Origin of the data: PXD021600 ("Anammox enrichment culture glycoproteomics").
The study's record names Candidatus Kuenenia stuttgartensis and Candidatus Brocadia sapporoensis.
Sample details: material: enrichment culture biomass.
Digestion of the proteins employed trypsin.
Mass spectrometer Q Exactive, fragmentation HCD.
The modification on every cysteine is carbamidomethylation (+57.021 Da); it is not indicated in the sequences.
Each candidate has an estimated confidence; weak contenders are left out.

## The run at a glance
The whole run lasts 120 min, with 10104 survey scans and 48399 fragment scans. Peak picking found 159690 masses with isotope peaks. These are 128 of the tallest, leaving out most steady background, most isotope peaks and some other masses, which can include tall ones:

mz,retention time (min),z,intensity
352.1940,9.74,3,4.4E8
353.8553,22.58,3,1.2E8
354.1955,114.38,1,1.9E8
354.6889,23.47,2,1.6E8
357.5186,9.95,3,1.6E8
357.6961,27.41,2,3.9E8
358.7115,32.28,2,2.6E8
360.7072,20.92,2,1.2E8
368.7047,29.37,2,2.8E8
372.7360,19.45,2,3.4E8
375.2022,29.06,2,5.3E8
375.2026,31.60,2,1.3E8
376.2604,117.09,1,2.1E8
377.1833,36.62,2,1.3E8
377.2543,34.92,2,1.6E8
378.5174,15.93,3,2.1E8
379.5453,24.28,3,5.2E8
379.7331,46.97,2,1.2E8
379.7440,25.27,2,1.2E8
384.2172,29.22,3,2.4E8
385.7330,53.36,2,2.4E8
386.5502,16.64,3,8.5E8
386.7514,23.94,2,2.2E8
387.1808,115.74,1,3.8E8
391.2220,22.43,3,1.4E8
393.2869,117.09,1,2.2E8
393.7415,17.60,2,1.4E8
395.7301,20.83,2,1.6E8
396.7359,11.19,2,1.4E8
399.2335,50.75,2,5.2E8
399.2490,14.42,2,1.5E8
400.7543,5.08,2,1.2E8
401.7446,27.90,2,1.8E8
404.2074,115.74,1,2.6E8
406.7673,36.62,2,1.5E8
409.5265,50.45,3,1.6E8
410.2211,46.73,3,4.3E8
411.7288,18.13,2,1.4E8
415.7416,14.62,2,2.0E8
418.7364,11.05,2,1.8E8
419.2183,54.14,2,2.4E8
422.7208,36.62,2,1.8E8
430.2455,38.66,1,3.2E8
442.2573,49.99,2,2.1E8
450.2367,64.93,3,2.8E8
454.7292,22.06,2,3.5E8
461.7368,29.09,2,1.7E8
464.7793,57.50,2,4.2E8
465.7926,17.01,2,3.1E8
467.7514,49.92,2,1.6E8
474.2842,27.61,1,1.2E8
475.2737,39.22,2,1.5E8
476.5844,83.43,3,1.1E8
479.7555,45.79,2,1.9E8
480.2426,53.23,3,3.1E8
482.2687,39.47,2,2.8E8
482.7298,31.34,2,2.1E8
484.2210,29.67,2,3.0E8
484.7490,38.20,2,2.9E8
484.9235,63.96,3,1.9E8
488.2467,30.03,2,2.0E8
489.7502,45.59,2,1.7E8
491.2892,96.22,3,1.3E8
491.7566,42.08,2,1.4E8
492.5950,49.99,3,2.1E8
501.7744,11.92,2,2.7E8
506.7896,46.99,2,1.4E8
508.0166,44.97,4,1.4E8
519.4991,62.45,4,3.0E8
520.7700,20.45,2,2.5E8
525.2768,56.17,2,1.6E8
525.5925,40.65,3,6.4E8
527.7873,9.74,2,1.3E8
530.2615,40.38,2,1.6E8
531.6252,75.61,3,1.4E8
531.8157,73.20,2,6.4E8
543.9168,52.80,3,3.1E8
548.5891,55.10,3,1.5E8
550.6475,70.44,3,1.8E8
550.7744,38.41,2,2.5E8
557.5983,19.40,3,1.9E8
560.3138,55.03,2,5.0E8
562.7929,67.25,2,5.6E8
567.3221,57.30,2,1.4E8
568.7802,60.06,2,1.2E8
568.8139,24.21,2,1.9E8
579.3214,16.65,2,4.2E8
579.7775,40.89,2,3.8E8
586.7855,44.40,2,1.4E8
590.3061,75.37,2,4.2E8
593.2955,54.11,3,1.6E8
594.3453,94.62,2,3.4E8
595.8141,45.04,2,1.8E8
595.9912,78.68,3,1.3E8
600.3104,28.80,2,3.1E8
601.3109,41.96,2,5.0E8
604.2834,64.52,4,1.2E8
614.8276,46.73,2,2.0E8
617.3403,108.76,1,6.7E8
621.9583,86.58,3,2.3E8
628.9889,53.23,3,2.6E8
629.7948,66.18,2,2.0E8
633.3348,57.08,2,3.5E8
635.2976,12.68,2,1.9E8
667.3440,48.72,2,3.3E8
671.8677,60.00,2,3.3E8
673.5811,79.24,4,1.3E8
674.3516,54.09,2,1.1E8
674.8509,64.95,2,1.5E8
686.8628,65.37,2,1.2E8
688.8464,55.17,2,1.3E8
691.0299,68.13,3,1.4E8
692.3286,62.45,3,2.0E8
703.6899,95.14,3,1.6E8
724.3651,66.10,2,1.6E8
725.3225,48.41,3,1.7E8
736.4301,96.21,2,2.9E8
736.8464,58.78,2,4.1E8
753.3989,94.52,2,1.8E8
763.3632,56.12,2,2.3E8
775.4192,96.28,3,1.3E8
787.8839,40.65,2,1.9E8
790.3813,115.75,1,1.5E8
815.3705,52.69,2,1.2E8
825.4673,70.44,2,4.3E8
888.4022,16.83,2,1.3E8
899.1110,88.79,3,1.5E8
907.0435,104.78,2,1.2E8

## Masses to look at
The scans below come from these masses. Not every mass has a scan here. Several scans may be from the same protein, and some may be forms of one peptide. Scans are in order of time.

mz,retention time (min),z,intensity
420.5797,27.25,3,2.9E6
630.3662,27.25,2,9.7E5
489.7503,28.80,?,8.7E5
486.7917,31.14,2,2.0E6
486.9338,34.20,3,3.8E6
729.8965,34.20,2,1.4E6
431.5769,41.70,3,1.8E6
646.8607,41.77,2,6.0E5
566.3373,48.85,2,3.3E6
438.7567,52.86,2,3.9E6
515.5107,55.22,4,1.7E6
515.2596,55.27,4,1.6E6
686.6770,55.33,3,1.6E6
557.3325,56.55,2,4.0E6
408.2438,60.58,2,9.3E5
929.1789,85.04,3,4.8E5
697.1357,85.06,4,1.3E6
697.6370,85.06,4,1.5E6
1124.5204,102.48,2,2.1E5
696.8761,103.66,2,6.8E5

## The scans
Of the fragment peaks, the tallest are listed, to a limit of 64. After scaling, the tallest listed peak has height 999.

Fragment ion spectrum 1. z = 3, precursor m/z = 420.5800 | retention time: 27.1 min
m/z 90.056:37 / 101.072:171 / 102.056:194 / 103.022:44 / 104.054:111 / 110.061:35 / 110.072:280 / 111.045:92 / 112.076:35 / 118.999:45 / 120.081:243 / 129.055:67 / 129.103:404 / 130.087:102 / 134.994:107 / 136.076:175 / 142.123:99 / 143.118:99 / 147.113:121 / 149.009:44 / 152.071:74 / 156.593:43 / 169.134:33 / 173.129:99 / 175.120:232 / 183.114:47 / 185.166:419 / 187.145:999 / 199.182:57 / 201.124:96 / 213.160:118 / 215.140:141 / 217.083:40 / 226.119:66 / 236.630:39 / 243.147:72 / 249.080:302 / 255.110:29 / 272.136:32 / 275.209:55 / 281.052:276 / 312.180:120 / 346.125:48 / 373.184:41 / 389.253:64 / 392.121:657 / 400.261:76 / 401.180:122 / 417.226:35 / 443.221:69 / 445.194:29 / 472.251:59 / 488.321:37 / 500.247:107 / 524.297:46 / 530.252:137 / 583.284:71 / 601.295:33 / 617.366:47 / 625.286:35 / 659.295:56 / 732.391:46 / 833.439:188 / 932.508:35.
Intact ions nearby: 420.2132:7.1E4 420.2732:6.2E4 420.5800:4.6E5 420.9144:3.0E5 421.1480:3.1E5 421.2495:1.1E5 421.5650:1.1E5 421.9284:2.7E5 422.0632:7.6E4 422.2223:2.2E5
Proposed sequence: TIIVTDEVNKK
Certainty: almost certain
From: ATP-dependent Clp protease proteolytic subunit (clp, Q1PYX1, Kuenenia stuttgartiensis)
Marked peaks:
m/z 102.056: imm(E)
m/z 129.103: y1-H2O
m/z 130.087: y1-NH3
m/z 147.113: y1
m/z 187.145: a2
m/z 215.140: b2
m/z 275.209: y2
m/z 346.125: internal TDE
m/z 389.253: y3
m/z 417.226: y7(2+)
m/z 445.194: internal VTDE
m/z 488.321: y4
m/z 617.366: y5
m/z 732.391: y6
m/z 833.439: y7
m/z 932.508: y8

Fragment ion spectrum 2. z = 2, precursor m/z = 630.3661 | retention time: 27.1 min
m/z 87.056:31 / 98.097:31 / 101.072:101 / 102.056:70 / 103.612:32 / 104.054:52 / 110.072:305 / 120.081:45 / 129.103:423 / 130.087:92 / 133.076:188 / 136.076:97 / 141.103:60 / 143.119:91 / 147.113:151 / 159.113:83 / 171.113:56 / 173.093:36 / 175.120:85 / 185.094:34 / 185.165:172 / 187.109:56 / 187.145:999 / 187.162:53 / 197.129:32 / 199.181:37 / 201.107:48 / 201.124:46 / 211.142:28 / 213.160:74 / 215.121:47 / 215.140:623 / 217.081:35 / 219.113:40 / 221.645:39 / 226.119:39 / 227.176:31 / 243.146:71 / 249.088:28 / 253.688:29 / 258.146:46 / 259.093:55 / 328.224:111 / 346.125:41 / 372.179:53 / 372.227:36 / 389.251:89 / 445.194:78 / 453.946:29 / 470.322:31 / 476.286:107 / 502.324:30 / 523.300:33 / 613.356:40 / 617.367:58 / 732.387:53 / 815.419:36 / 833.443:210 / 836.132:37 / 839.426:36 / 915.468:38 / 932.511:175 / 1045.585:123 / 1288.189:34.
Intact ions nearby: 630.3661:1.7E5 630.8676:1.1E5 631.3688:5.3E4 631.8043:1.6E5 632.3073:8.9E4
The same neutral mass as scan 1, in a different charge state and at about the same time. Shared peaks include that scan's b2, y1, y3, y5, y6, y7 and y8.
Proposed sequence: TIIVTDEVNKK
Certainty: almost certain
From: ATP-dependent Clp protease proteolytic subunit (clp, Q1PYX1, Kuenenia stuttgartiensis)
Marked peaks:
m/z 87.056: imm(N)
m/z 102.056: imm(E)
m/z 129.103: y1-H2O
m/z 130.087: y1-NH3
m/z 147.113: y1
m/z 185.165: internal IV-CO
m/z 187.145: a2
m/z 197.129: b2-H2O
m/z 199.181: internal II-CO
m/z 201.124: internal VT
m/z 213.160: internal IV
m/z 215.140: b2
m/z 217.081: internal TD
m/z 227.176: internal II
m/z 243.146: internal NK
m/z 328.224: b3
m/z 346.125: internal TDE
m/z 372.227: y3-NH3
m/z 389.251: y3
m/z 445.194: internal VTDE
m/z 523.300: y9(2+)
m/z 617.367: y5
m/z 732.387: y6
m/z 815.419: y7-H2O
m/z 833.443: y7
m/z 915.468: y8-NH3
m/z 932.511: y8
m/z 1045.585: y9

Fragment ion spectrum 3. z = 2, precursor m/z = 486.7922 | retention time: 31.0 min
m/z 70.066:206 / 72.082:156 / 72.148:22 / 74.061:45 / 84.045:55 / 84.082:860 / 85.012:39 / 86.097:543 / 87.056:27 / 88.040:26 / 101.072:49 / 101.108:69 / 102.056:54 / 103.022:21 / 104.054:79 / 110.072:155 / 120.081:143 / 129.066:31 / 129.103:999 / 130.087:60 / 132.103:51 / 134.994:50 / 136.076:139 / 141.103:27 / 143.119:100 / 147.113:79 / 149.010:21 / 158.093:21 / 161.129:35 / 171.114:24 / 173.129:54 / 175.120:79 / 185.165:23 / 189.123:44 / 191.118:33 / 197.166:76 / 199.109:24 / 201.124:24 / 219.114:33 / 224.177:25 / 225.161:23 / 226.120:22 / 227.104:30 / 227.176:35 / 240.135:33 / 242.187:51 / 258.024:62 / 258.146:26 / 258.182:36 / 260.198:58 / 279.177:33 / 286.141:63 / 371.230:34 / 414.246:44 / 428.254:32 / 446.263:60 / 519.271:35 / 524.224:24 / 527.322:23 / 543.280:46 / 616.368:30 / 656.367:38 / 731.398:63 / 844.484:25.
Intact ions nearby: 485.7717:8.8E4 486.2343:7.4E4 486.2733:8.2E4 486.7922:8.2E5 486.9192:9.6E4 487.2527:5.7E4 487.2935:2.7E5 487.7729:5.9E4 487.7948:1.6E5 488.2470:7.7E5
Proposed sequence: KLDGLKEGI
Certainty: highly likely
From: Similar to catabolite gene activator (CAMP receptor protein, cAMP-regulatory protein) (crp, Q1PVG3, Kuenenia stuttgartiensis)
Marked peaks:
m/z 84.045: imm(E-H2O)
m/z 84.082: imm(K-NH3)
m/z 86.097: imm(L/I)
m/z 88.040: imm(D)
m/z 101.108: a1
m/z 102.056: imm(E)
m/z 132.103: y1
m/z 171.114: y2-H2O
m/z 189.123: y2
m/z 199.109: b4-NH3(2+)
m/z 224.177: b2-H2O
m/z 225.161: b2-NH3
m/z 242.187: b2
m/z 428.254: y4-H2O
m/z 446.263: y4
m/z 527.322: b5
m/z 616.368: y6
m/z 731.398: y7
m/z 844.484: y8

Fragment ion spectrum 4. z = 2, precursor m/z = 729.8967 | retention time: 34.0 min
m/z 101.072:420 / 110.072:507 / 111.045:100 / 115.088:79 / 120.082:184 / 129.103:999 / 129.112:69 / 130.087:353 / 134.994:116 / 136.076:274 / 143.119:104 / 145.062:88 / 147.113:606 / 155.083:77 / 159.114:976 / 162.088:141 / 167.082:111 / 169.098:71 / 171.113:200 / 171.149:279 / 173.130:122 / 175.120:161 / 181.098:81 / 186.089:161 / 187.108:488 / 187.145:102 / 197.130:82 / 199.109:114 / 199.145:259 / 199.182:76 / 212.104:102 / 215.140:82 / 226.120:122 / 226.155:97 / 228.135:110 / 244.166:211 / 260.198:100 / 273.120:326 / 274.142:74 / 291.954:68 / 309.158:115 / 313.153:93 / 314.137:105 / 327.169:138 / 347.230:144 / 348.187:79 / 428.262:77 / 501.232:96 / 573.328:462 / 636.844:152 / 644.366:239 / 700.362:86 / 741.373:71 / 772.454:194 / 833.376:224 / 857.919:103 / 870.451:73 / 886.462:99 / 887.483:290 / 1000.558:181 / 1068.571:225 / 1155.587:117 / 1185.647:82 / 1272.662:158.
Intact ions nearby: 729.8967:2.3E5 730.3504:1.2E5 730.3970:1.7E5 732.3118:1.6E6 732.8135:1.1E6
Proposed sequence: SVSGQLDKAPESIK
Certainty: almost certain
From: Similar to catabolite gene activator (CAMP receptor protein, cAMP-regulatory protein) (crp, Q1PVG3, Kuenenia stuttgartiensis)
Marked peaks:
m/z 101.072: imm(Q)
m/z 129.103: y1-H2O
m/z 130.087: y1-NH3
m/z 147.113: y1
m/z 159.114: a2
m/z 169.098: b2-H2O
m/z 187.108: b2
m/z 260.198: y2
m/z 273.120: internal SGQ
m/z 274.142: b3
m/z 313.153: b4-H2O
m/z 314.137: internal PES
m/z 347.230: y3
m/z 573.328: y5
m/z 636.844: y12(2+)
m/z 644.366: y6
m/z 772.454: y7
m/z 870.451: y8-NH3
m/z 886.462: b9
m/z 887.483: y8
m/z 1000.558: y9
m/z 1185.647: y11
m/z 1272.662: y12

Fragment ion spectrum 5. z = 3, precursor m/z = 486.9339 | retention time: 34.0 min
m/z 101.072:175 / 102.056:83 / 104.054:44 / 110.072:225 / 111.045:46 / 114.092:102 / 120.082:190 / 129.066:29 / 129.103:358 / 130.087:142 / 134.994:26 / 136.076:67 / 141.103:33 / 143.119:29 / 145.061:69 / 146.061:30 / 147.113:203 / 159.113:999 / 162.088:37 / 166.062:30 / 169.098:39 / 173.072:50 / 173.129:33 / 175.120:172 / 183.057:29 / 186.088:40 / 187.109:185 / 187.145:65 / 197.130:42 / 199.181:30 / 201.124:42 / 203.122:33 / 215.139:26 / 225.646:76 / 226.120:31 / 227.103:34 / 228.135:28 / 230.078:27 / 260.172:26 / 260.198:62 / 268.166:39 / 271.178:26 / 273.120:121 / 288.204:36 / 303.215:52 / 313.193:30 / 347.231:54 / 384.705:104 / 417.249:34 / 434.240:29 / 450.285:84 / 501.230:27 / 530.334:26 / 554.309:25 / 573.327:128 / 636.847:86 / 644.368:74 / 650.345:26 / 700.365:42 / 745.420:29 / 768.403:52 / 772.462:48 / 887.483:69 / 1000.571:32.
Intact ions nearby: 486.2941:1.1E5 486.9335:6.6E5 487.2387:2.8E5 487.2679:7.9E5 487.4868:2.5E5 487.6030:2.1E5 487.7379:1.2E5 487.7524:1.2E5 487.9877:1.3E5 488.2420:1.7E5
The same neutral mass as scan 4, at another charge and at about the same time. The peaks in common include scan 4's y2, y3, y5, y6, y7, y8, y9 and y12(2+).
Proposed sequence: SVSGQLDKAPESIK
Certainty: almost certain
From: Similar to catabolite gene activator (CAMP receptor protein, cAMP-regulatory protein) (crp, Q1PVG3, Kuenenia stuttgartiensis)
Marked peaks:
m/z 101.072: imm(Q)
m/z 102.056: imm(E)
m/z 129.103: y1-H2O
m/z 130.087: y1-NH3
m/z 145.061: internal SG
m/z 147.113: y1
m/z 159.113: a2
m/z 169.098: b2-H2O
m/z 173.129: internal SI-CO
m/z 186.088: internal GQ
m/z 187.109: b2
m/z 201.124: internal SI
m/z 227.103: internal PE
m/z 260.198: y2
m/z 273.120: internal SGQ
m/z 347.231: y3
m/z 573.327: y5
m/z 636.847: y12(2+)
m/z 644.368: y6
m/z 772.462: y7
m/z 887.483: y8
m/z 1000.571: y9

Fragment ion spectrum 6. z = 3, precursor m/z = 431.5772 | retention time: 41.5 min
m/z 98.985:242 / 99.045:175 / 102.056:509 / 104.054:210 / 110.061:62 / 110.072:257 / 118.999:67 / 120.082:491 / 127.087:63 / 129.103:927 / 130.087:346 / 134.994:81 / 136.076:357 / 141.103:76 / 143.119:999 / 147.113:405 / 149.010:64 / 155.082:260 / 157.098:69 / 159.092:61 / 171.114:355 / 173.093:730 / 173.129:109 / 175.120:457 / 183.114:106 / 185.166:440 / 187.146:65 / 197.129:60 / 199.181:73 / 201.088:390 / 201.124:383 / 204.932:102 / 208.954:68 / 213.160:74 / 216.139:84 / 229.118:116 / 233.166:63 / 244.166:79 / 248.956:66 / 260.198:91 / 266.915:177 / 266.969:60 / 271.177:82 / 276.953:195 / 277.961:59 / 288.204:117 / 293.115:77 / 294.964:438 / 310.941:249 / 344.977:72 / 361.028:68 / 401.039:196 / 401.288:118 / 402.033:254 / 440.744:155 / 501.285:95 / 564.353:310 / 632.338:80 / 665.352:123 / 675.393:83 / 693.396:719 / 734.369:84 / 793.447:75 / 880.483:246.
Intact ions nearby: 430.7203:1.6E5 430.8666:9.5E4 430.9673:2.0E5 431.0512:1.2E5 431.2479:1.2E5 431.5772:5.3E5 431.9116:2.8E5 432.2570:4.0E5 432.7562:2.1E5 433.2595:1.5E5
Proposed sequence: AEVISKEEFIK
Certainty: almost certain
From: Similar to catabolite gene activator (CAMP receptor protein, cAMP-regulatory protein) (crp, Q1PVG3, Kuenenia stuttgartiensis)
Marked peaks:
m/z 102.056: imm(E)
m/z 120.082: imm(F)
m/z 129.103: y1-H2O
m/z 130.087: y1-NH3
m/z 147.113: y1
m/z 173.093: a2
m/z 201.088: b2
m/z 260.198: y2
m/z 440.744: y7(2+)
m/z 665.352: y5
m/z 793.447: y6
m/z 880.483: y7

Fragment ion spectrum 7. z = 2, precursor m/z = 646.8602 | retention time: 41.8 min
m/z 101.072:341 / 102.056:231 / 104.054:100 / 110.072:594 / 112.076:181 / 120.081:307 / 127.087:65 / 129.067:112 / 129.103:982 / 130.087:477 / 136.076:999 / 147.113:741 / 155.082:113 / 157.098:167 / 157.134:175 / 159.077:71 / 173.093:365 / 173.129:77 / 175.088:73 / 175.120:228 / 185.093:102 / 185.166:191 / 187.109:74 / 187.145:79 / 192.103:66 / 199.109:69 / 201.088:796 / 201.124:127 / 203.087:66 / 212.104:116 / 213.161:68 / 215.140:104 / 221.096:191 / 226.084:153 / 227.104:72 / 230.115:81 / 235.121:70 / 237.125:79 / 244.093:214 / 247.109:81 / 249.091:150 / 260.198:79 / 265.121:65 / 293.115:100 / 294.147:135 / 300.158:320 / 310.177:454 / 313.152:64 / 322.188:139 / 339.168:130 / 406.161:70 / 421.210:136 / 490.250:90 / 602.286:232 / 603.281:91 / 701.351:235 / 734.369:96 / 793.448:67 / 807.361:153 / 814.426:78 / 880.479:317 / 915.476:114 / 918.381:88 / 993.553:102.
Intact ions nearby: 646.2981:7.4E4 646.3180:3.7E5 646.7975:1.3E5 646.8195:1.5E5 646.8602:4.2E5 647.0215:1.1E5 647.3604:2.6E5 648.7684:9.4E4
Same neutral mass as scan 6, in a different charge state and at about the same time. Shared peaks include that scan's b2, y1, y2, y6 and y7.
Proposed sequence: AEVISKEEFIK
Certainty: almost certain
From: Similar to catabolite gene activator (CAMP receptor protein, cAMP-regulatory protein) (crp, Q1PVG3, Kuenenia stuttgartiensis)
Marked peaks:
m/z 102.056: imm(E)
m/z 120.081: imm(F)
m/z 129.103: y1-H2O
m/z 130.087: y1-NH3
m/z 147.113: y1
m/z 173.093: a2
m/z 201.088: b2
m/z 260.198: y2
m/z 300.158: b3
m/z 406.161: internal EEF
m/z 793.448: y6
m/z 880.479: y7

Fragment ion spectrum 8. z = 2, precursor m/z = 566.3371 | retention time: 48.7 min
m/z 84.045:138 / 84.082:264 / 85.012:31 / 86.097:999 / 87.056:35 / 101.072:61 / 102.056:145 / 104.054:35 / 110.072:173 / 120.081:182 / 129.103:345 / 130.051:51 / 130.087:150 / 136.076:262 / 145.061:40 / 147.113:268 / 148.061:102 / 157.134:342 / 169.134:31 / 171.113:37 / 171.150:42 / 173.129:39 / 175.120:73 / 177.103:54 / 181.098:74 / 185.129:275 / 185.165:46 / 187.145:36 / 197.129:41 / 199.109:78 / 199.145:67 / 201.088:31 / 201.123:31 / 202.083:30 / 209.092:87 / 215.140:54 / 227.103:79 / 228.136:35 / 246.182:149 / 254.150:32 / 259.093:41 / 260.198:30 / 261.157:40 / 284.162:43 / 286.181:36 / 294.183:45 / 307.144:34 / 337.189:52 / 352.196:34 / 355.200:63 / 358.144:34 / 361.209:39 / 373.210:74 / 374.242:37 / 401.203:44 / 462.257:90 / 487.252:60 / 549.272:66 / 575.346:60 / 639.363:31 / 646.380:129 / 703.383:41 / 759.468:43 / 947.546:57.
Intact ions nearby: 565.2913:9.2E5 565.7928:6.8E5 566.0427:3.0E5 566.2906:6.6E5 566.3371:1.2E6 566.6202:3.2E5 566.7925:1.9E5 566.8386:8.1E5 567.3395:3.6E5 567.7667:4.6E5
Proposed sequence: LASTIAITDVK
Certainty: almost certain
From: Similar to catabolite gene activator (CAMP receptor protein, cAMP-regulatory protein) (crp, Q1PVG3, Kuenenia stuttgartiensis)
Marked peaks:
m/z 84.082: imm(K-NH3)
m/z 86.097: imm(L/I)
m/z 129.103: y1-H2O
m/z 130.087: y1-NH3
m/z 147.113: y1
m/z 157.134: a2
m/z 185.129: b2
m/z 187.145: internal TI-CO
m/z 197.129: internal TI-H2O
m/z 215.140: internal TI
m/z 246.182: y2
m/z 254.150: b3-H2O
m/z 355.200: b4-H2O
m/z 361.209: y3
m/z 373.210: b4
m/z 401.203: internal AITD
m/z 462.257: y4
m/z 575.346: y5
m/z 646.380: y6
m/z 759.468: y7
m/z 947.546: y9

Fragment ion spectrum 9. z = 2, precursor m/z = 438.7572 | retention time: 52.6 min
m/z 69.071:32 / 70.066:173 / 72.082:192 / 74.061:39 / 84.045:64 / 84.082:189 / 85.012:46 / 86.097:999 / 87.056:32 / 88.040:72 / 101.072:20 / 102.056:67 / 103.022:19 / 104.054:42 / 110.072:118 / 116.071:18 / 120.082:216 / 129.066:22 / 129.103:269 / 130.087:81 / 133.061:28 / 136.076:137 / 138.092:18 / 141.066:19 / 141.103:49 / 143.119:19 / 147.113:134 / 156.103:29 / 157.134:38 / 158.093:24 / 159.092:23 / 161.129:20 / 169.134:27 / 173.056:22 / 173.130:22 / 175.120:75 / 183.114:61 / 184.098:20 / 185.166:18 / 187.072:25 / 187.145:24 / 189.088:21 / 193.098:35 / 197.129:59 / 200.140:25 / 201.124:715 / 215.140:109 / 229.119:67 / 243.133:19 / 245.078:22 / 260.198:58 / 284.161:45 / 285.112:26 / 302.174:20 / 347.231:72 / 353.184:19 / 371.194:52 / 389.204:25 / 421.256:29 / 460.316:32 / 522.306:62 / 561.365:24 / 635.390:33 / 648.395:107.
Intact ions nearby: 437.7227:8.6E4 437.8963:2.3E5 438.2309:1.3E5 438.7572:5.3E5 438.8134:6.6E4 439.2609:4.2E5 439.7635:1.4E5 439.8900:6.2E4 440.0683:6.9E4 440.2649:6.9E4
Proposed sequence: DLSTLSLK
Certainty: almost certain
From: Similar to catabolite gene activator (CAMP receptor protein, cAMP-regulatory protein) (crp, Q1PVG3, Kuenenia stuttgartiensis)
Marked peaks:
m/z 74.061: imm(T)
m/z 84.082: imm(K-NH3)
m/z 86.097: imm(L/I)
m/z 88.040: a1
m/z 129.103: y1-H2O
m/z 130.087: y1-NH3
m/z 147.113: y1
m/z 187.145: internal TL-CO
m/z 189.088: internal ST
m/z 197.129: internal TL-H2O
m/z 201.124: a2
m/z 215.140: internal TL
m/z 229.119: b2
m/z 260.198: y2
m/z 284.161: internal LST-H2O
m/z 302.174: internal LST
m/z 347.231: y3
m/z 389.204: internal STLS
m/z 460.316: y4
m/z 561.365: y5
m/z 648.395: y6

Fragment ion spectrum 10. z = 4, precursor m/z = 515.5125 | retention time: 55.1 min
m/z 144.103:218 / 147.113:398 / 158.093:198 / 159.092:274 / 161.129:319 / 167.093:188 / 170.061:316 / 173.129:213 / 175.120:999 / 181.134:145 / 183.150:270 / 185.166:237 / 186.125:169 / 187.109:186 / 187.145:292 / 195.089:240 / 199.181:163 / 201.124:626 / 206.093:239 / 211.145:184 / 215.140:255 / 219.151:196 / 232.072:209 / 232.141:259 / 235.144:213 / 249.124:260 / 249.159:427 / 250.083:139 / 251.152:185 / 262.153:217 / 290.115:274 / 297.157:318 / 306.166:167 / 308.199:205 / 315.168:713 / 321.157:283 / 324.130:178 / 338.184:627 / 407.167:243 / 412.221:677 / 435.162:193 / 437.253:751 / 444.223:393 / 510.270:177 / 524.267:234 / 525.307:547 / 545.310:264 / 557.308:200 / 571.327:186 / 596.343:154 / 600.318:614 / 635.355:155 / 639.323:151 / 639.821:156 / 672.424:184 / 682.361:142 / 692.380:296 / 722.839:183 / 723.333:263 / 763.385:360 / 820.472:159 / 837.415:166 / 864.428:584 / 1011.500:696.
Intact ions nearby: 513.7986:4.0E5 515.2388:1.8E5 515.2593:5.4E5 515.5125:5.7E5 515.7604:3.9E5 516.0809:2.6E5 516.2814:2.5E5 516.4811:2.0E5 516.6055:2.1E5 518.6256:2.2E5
Proposed sequence: KGEPIAQEGHFTYYVYR picked at isotope +1
Certainty: almost certain
From: Similar to catabolite gene activator (CAMP receptor protein, cAMP-regulatory protein) (crp, Q1PVG3, Kuenenia stuttgartiensis)
Marked peaks:
m/z 158.093: y1-NH3
m/z 167.093: internal GH-CO
m/z 175.120: y1
m/z 183.150: internal PI-CO
m/z 186.125: b2
m/z 195.089: internal GH
m/z 211.145: internal PI
m/z 249.124: internal FT
m/z 297.157: b3-H2O
m/z 315.168: b3
m/z 321.157: y2-NH3
m/z 324.130: internal EGH
m/z 338.184: y2
m/z 412.221: b4
m/z 437.253: y3
m/z 524.267: b10(2+)
m/z 525.307: b5
m/z 596.343: b6
m/z 600.318: y4
m/z 639.323: b12-H2O(2+)
m/z 639.821: b12-H2O(2+)+i
m/z 722.839: y11-H2O(2+)
m/z 723.333: y11-NH3(2+)
m/z 763.385: y5
m/z 864.428: y6
m/z 1011.500: y7

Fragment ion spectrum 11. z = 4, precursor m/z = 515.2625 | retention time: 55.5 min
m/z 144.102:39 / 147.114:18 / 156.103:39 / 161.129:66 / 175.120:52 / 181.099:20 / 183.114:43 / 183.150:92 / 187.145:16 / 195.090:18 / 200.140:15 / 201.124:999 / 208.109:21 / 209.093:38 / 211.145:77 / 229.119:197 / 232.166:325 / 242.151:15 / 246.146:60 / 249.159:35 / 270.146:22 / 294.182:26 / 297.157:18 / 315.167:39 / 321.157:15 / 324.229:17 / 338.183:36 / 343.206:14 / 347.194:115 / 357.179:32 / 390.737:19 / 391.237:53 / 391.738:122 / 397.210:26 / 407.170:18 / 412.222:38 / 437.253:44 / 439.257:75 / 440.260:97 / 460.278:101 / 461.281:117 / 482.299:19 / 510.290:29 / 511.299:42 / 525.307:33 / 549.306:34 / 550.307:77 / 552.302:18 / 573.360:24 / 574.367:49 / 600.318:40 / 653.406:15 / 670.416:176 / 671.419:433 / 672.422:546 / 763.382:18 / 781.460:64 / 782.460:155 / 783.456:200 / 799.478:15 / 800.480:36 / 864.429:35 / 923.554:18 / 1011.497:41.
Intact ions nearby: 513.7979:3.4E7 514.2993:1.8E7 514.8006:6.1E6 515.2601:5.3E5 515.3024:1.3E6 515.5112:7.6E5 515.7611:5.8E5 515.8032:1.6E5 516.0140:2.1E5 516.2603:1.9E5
Proposed sequence: KGEPIAQEGHFTYYVYR
Certainty: highly likely
From: Similar to catabolite gene activator (CAMP receptor protein, cAMP-regulatory protein) (crp, Q1PVG3, Kuenenia stuttgartiensis)
Marked peaks:
m/z 175.120: y1
m/z 297.157: b3-H2O
m/z 315.167: b3
m/z 321.157: y2-NH3
m/z 338.183: y2
m/z 412.222: b4
m/z 437.253: y3
m/z 525.307: b5
m/z 600.318: y4
m/z 763.382: y5
m/z 864.429: y6
m/z 1011.497: y7

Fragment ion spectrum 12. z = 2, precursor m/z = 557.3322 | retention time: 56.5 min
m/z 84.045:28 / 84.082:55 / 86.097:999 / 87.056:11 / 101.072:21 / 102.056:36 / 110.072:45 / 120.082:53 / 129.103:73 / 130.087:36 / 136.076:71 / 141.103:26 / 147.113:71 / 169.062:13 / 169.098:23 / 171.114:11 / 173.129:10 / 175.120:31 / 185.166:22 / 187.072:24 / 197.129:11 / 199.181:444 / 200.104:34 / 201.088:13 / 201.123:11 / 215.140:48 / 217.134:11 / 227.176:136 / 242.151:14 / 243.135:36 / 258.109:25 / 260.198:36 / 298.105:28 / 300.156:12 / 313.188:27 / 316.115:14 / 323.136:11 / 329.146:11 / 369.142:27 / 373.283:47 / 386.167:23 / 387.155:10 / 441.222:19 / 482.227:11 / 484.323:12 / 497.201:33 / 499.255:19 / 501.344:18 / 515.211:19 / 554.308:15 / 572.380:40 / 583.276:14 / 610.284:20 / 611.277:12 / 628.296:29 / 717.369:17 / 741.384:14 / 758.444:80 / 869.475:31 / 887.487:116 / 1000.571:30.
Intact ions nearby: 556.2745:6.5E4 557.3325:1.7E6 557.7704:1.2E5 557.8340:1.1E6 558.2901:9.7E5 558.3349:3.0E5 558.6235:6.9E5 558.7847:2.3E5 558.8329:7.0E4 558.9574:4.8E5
Proposed sequence: ILEGEAQLLK
Certainty: almost certain
From: Similar to catabolite gene activator (CAMP receptor protein, cAMP-regulatory protein) (crp, Q1PVG3, Kuenenia stuttgartiensis)
Marked peaks:
m/z 84.045: imm(E-H2O)
m/z 84.082: imm(K-NH3)
m/z 86.097: imm(L/I)
m/z 101.072: imm(Q)
m/z 102.056: imm(E)
m/z 129.103: y1-H2O
m/z 130.087: y1-NH3
m/z 147.113: y1
m/z 169.062: internal EG-H2O
m/z 187.072: internal EG
m/z 199.181: a2
m/z 200.104: internal AQ
m/z 201.088: internal EA
m/z 215.140: internal LE-CO
m/z 227.176: b2
m/z 242.151: internal QL
m/z 243.135: internal LE
m/z 258.109: internal GEA
m/z 260.198: y2
m/z 298.105: internal EGE-H2O
m/z 300.156: internal LEG
m/z 313.188: internal AQL
m/z 316.115: internal EGE
m/z 329.146: internal EAQ
m/z 373.283: y3
m/z 386.167: internal GEAQ
m/z 387.155: internal EGEA
m/z 501.344: y4
m/z 572.380: y5
m/z 741.384: b7
m/z 758.444: y7
m/z 869.475: y8-H2O
m/z 887.487: y8
m/z 1000.571: y9

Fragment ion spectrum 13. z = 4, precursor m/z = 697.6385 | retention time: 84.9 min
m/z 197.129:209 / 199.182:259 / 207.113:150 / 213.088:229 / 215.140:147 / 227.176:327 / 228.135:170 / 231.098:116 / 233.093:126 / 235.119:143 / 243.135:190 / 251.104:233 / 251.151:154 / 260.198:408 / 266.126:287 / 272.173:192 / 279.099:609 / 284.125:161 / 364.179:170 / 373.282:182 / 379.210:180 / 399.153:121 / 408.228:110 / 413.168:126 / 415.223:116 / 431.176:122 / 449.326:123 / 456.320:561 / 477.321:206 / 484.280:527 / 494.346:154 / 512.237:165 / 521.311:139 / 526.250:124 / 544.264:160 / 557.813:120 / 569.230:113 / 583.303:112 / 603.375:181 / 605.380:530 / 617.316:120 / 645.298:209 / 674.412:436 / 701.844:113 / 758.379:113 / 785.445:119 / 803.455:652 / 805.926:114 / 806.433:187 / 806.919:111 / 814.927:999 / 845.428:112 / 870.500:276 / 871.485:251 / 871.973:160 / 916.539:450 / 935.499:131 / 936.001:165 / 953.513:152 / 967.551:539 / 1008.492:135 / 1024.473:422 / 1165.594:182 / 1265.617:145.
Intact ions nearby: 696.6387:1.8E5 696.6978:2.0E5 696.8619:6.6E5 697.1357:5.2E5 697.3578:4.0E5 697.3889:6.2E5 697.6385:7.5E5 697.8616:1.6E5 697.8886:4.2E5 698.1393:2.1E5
Proposed sequence: ILIHQPSTGIHGTASDLQIEATEILK picked at isotope +2
Certainty: highly likely
From: ATP-dependent Clp protease proteolytic subunit (clp, Q1PYX1, Kuenenia stuttgartiensis)
Marked peaks:
m/z 199.182: a2
m/z 227.176: b2
m/z 260.198: y2
m/z 373.282: y3
m/z 379.210: internal IHQ
m/z 415.223: internal IEAT
m/z 449.326: a4
m/z 477.321: b4
m/z 484.280: internal LQIE
m/z 603.375: y5
m/z 605.380: b5
m/z 674.412: y6
m/z 785.445: y7-H2O
m/z 803.455: y7
m/z 805.926: b16-H2O(2+)
m/z 806.433: b16-H2O(2+)+i
m/z 814.927: b16(2+)
m/z 916.539: y8
m/z 935.499: b18(2+)
m/z 936.001: b18(2+)+i

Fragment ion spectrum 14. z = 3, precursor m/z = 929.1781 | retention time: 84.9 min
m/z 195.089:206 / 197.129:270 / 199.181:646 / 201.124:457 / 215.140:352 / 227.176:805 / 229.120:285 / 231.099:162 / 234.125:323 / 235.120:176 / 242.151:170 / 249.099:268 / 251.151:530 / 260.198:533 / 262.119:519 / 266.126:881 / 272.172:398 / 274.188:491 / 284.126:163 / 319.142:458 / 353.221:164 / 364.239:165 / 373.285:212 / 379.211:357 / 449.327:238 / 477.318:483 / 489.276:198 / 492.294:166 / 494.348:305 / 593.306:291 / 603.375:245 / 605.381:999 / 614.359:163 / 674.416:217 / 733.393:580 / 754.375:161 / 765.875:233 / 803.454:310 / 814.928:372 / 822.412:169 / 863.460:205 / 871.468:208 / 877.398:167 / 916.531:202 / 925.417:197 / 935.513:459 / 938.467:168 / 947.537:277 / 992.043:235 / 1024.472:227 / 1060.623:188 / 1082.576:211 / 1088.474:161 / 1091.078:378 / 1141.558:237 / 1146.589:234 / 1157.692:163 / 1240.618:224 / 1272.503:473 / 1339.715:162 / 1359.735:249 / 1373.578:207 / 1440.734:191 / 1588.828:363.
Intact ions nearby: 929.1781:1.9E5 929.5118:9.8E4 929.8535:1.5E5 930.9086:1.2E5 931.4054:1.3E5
Proposed sequence: ILIHQPSTGIHGTASDLQIEATEILK
Certainty: almost certain
From: ATP-dependent Clp protease proteolytic subunit (clp, Q1PYX1, Kuenenia stuttgartiensis)
Marked peaks:
m/z 195.089: internal HG
m/z 199.181: a2
m/z 201.124: internal DL-CO
m/z 227.176: b2
m/z 229.120: internal DL
m/z 231.099: internal TE
m/z 242.151: internal LQ
m/z 251.151: internal IH
m/z 260.198: y2
m/z 266.126: internal HQ
m/z 364.239: internal LIH
m/z 373.285: y3
m/z 379.211: internal IHQ
m/z 449.327: a4
m/z 477.318: b4
m/z 492.294: internal LIHQ
m/z 593.306: internal PSTGIH
m/z 603.375: y5
m/z 605.381: b5
m/z 674.416: y6
m/z 803.454: y7
m/z 814.928: b16(2+)
m/z 863.460: y16(2+)
m/z 871.468: b17(2+)
m/z 916.531: y8
m/z 947.537: b9
m/z 992.043: b19(2+)
m/z 1060.623: b10
m/z 1082.576: y21-NH3(2+)
m/z 1091.078: y21(2+)
m/z 1146.589: y22-NH3(2+)
m/z 1157.692: y10
m/z 1359.735: y12

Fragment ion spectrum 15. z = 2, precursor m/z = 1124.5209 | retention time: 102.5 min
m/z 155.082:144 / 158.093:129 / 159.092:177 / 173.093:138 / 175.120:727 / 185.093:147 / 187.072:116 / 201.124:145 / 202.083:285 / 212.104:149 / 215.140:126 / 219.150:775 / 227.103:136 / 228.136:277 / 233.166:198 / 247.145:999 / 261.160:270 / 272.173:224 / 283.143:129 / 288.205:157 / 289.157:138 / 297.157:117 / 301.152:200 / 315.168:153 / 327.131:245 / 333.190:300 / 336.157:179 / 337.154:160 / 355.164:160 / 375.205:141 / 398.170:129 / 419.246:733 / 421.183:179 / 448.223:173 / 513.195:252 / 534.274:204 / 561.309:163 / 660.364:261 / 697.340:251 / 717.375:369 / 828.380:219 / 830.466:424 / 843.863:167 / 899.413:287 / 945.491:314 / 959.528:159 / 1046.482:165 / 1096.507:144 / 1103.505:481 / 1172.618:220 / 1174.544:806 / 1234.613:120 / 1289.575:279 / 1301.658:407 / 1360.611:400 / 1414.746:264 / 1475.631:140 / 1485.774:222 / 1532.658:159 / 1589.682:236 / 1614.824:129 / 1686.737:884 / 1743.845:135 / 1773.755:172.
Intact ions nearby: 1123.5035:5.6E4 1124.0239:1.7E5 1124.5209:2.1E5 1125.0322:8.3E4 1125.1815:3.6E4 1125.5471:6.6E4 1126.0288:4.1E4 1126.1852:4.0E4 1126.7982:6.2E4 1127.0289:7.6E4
Proposed sequence: VFINSPGGDADAGFAMYDMLR picked at isotope +1
Certainty: almost certain
From: ATP-dependent Clp protease proteolytic subunit (clp, Q1PYX1, Kuenenia stuttgartiensis)
Marked peaks:
m/z 155.082: internal PG
m/z 158.093: y1-NH3
m/z 175.120: y1
m/z 185.093: internal SP
m/z 187.072: internal DA
m/z 202.083: internal NS
m/z 212.104: internal PGG
m/z 219.150: a2
m/z 228.136: internal IN
m/z 233.166: internal FI-CO
m/z 247.145: b2
m/z 261.160: internal FI
m/z 288.205: y2
m/z 297.157: internal INS-H2O
m/z 315.168: internal INS
m/z 327.131: internal PGGD
m/z 375.205: internal FIN
m/z 398.170: internal PGGDA
m/z 419.246: y3
m/z 513.195: internal PGGDAD
m/z 534.274: y4
m/z 561.309: b5
m/z 697.340: y5
m/z 828.380: y6
m/z 843.863: y16(2+)
m/z 899.413: y7
m/z 1046.482: y8
m/z 1103.505: y9
m/z 1174.544: y10
m/z 1289.575: y11
m/z 1360.611: y12
m/z 1475.631: y13
m/z 1532.658: y14
m/z 1589.682: y15
m/z 1686.737: y16
m/z 1773.755: y17

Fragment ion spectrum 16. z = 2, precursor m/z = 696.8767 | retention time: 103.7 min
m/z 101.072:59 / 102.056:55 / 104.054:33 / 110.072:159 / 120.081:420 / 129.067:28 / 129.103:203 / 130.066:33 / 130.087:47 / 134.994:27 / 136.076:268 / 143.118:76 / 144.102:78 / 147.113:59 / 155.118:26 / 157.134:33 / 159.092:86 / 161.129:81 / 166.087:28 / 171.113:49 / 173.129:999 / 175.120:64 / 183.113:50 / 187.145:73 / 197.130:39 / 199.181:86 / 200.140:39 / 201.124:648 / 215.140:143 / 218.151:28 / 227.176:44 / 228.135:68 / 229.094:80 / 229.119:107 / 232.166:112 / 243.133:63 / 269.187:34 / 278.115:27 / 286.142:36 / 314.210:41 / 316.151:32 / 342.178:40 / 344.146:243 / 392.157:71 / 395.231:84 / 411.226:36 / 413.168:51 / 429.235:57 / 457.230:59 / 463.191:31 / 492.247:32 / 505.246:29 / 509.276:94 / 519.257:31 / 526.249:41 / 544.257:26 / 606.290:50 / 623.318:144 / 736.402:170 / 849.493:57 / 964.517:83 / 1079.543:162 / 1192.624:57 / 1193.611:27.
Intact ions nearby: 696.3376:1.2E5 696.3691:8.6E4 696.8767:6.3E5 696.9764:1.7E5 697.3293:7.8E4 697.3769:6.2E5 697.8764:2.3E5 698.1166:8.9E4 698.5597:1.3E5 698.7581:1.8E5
Proposed sequence: not identified

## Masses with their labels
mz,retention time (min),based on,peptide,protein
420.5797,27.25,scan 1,TIIVTDEVNKK,clp
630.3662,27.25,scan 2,TIIVTDEVNKK,clp
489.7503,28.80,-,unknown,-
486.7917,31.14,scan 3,KLDGLKEGI,crp
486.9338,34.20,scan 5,SVSGQLDKAPESIK,crp
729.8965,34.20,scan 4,SVSGQLDKAPESIK,crp
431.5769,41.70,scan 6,AEVISKEEFIK,crp
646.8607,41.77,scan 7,AEVISKEEFIK,crp
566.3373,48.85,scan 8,LASTIAITDVK,crp
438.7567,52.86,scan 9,DLSTLSLK,crp
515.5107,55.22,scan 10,KGEPIAQEGHFTYYVYR picked at isotope +1,crp
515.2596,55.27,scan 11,KGEPIAQEGHFTYYVYR,crp
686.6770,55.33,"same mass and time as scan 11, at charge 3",KGEPIAQEGHFTYYVYR,crp
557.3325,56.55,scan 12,ILEGEAQLLK,crp
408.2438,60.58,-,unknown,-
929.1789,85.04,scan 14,ILIHQPSTGIHGTASDLQIEATEILK,clp
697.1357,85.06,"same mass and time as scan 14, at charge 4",ILIHQPSTGIHGTASDLQIEATEILK,clp
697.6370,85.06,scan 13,ILIHQPSTGIHGTASDLQIEATEILK picked at isotope +2,clp
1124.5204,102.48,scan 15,VFINSPGGDADAGFAMYDMLR picked at isotope +1,clp
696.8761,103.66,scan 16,unknown,-

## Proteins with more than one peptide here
- Scans 1, 2, 13, 14 and 15: 3 peptides of ATP-dependent Clp protease proteolytic subunit (clp, Q1PYX1, Kuenenia stuttgartiensis). These scans cover residues 40-50, 72-92 and 130-155 of its 208 residues.
- Scans 3, 4, 5, 6, 7, 8, 9, 10, 11 and 12: 7 peptides of Similar to catabolite gene activator (CAMP receptor protein, cAMP-regulatory protein) (crp, Q1PVG3, Kuenenia stuttgartiensis). These scans cover residues 8-34, 64-85, 126-147 and 174-182 of its 182 residues.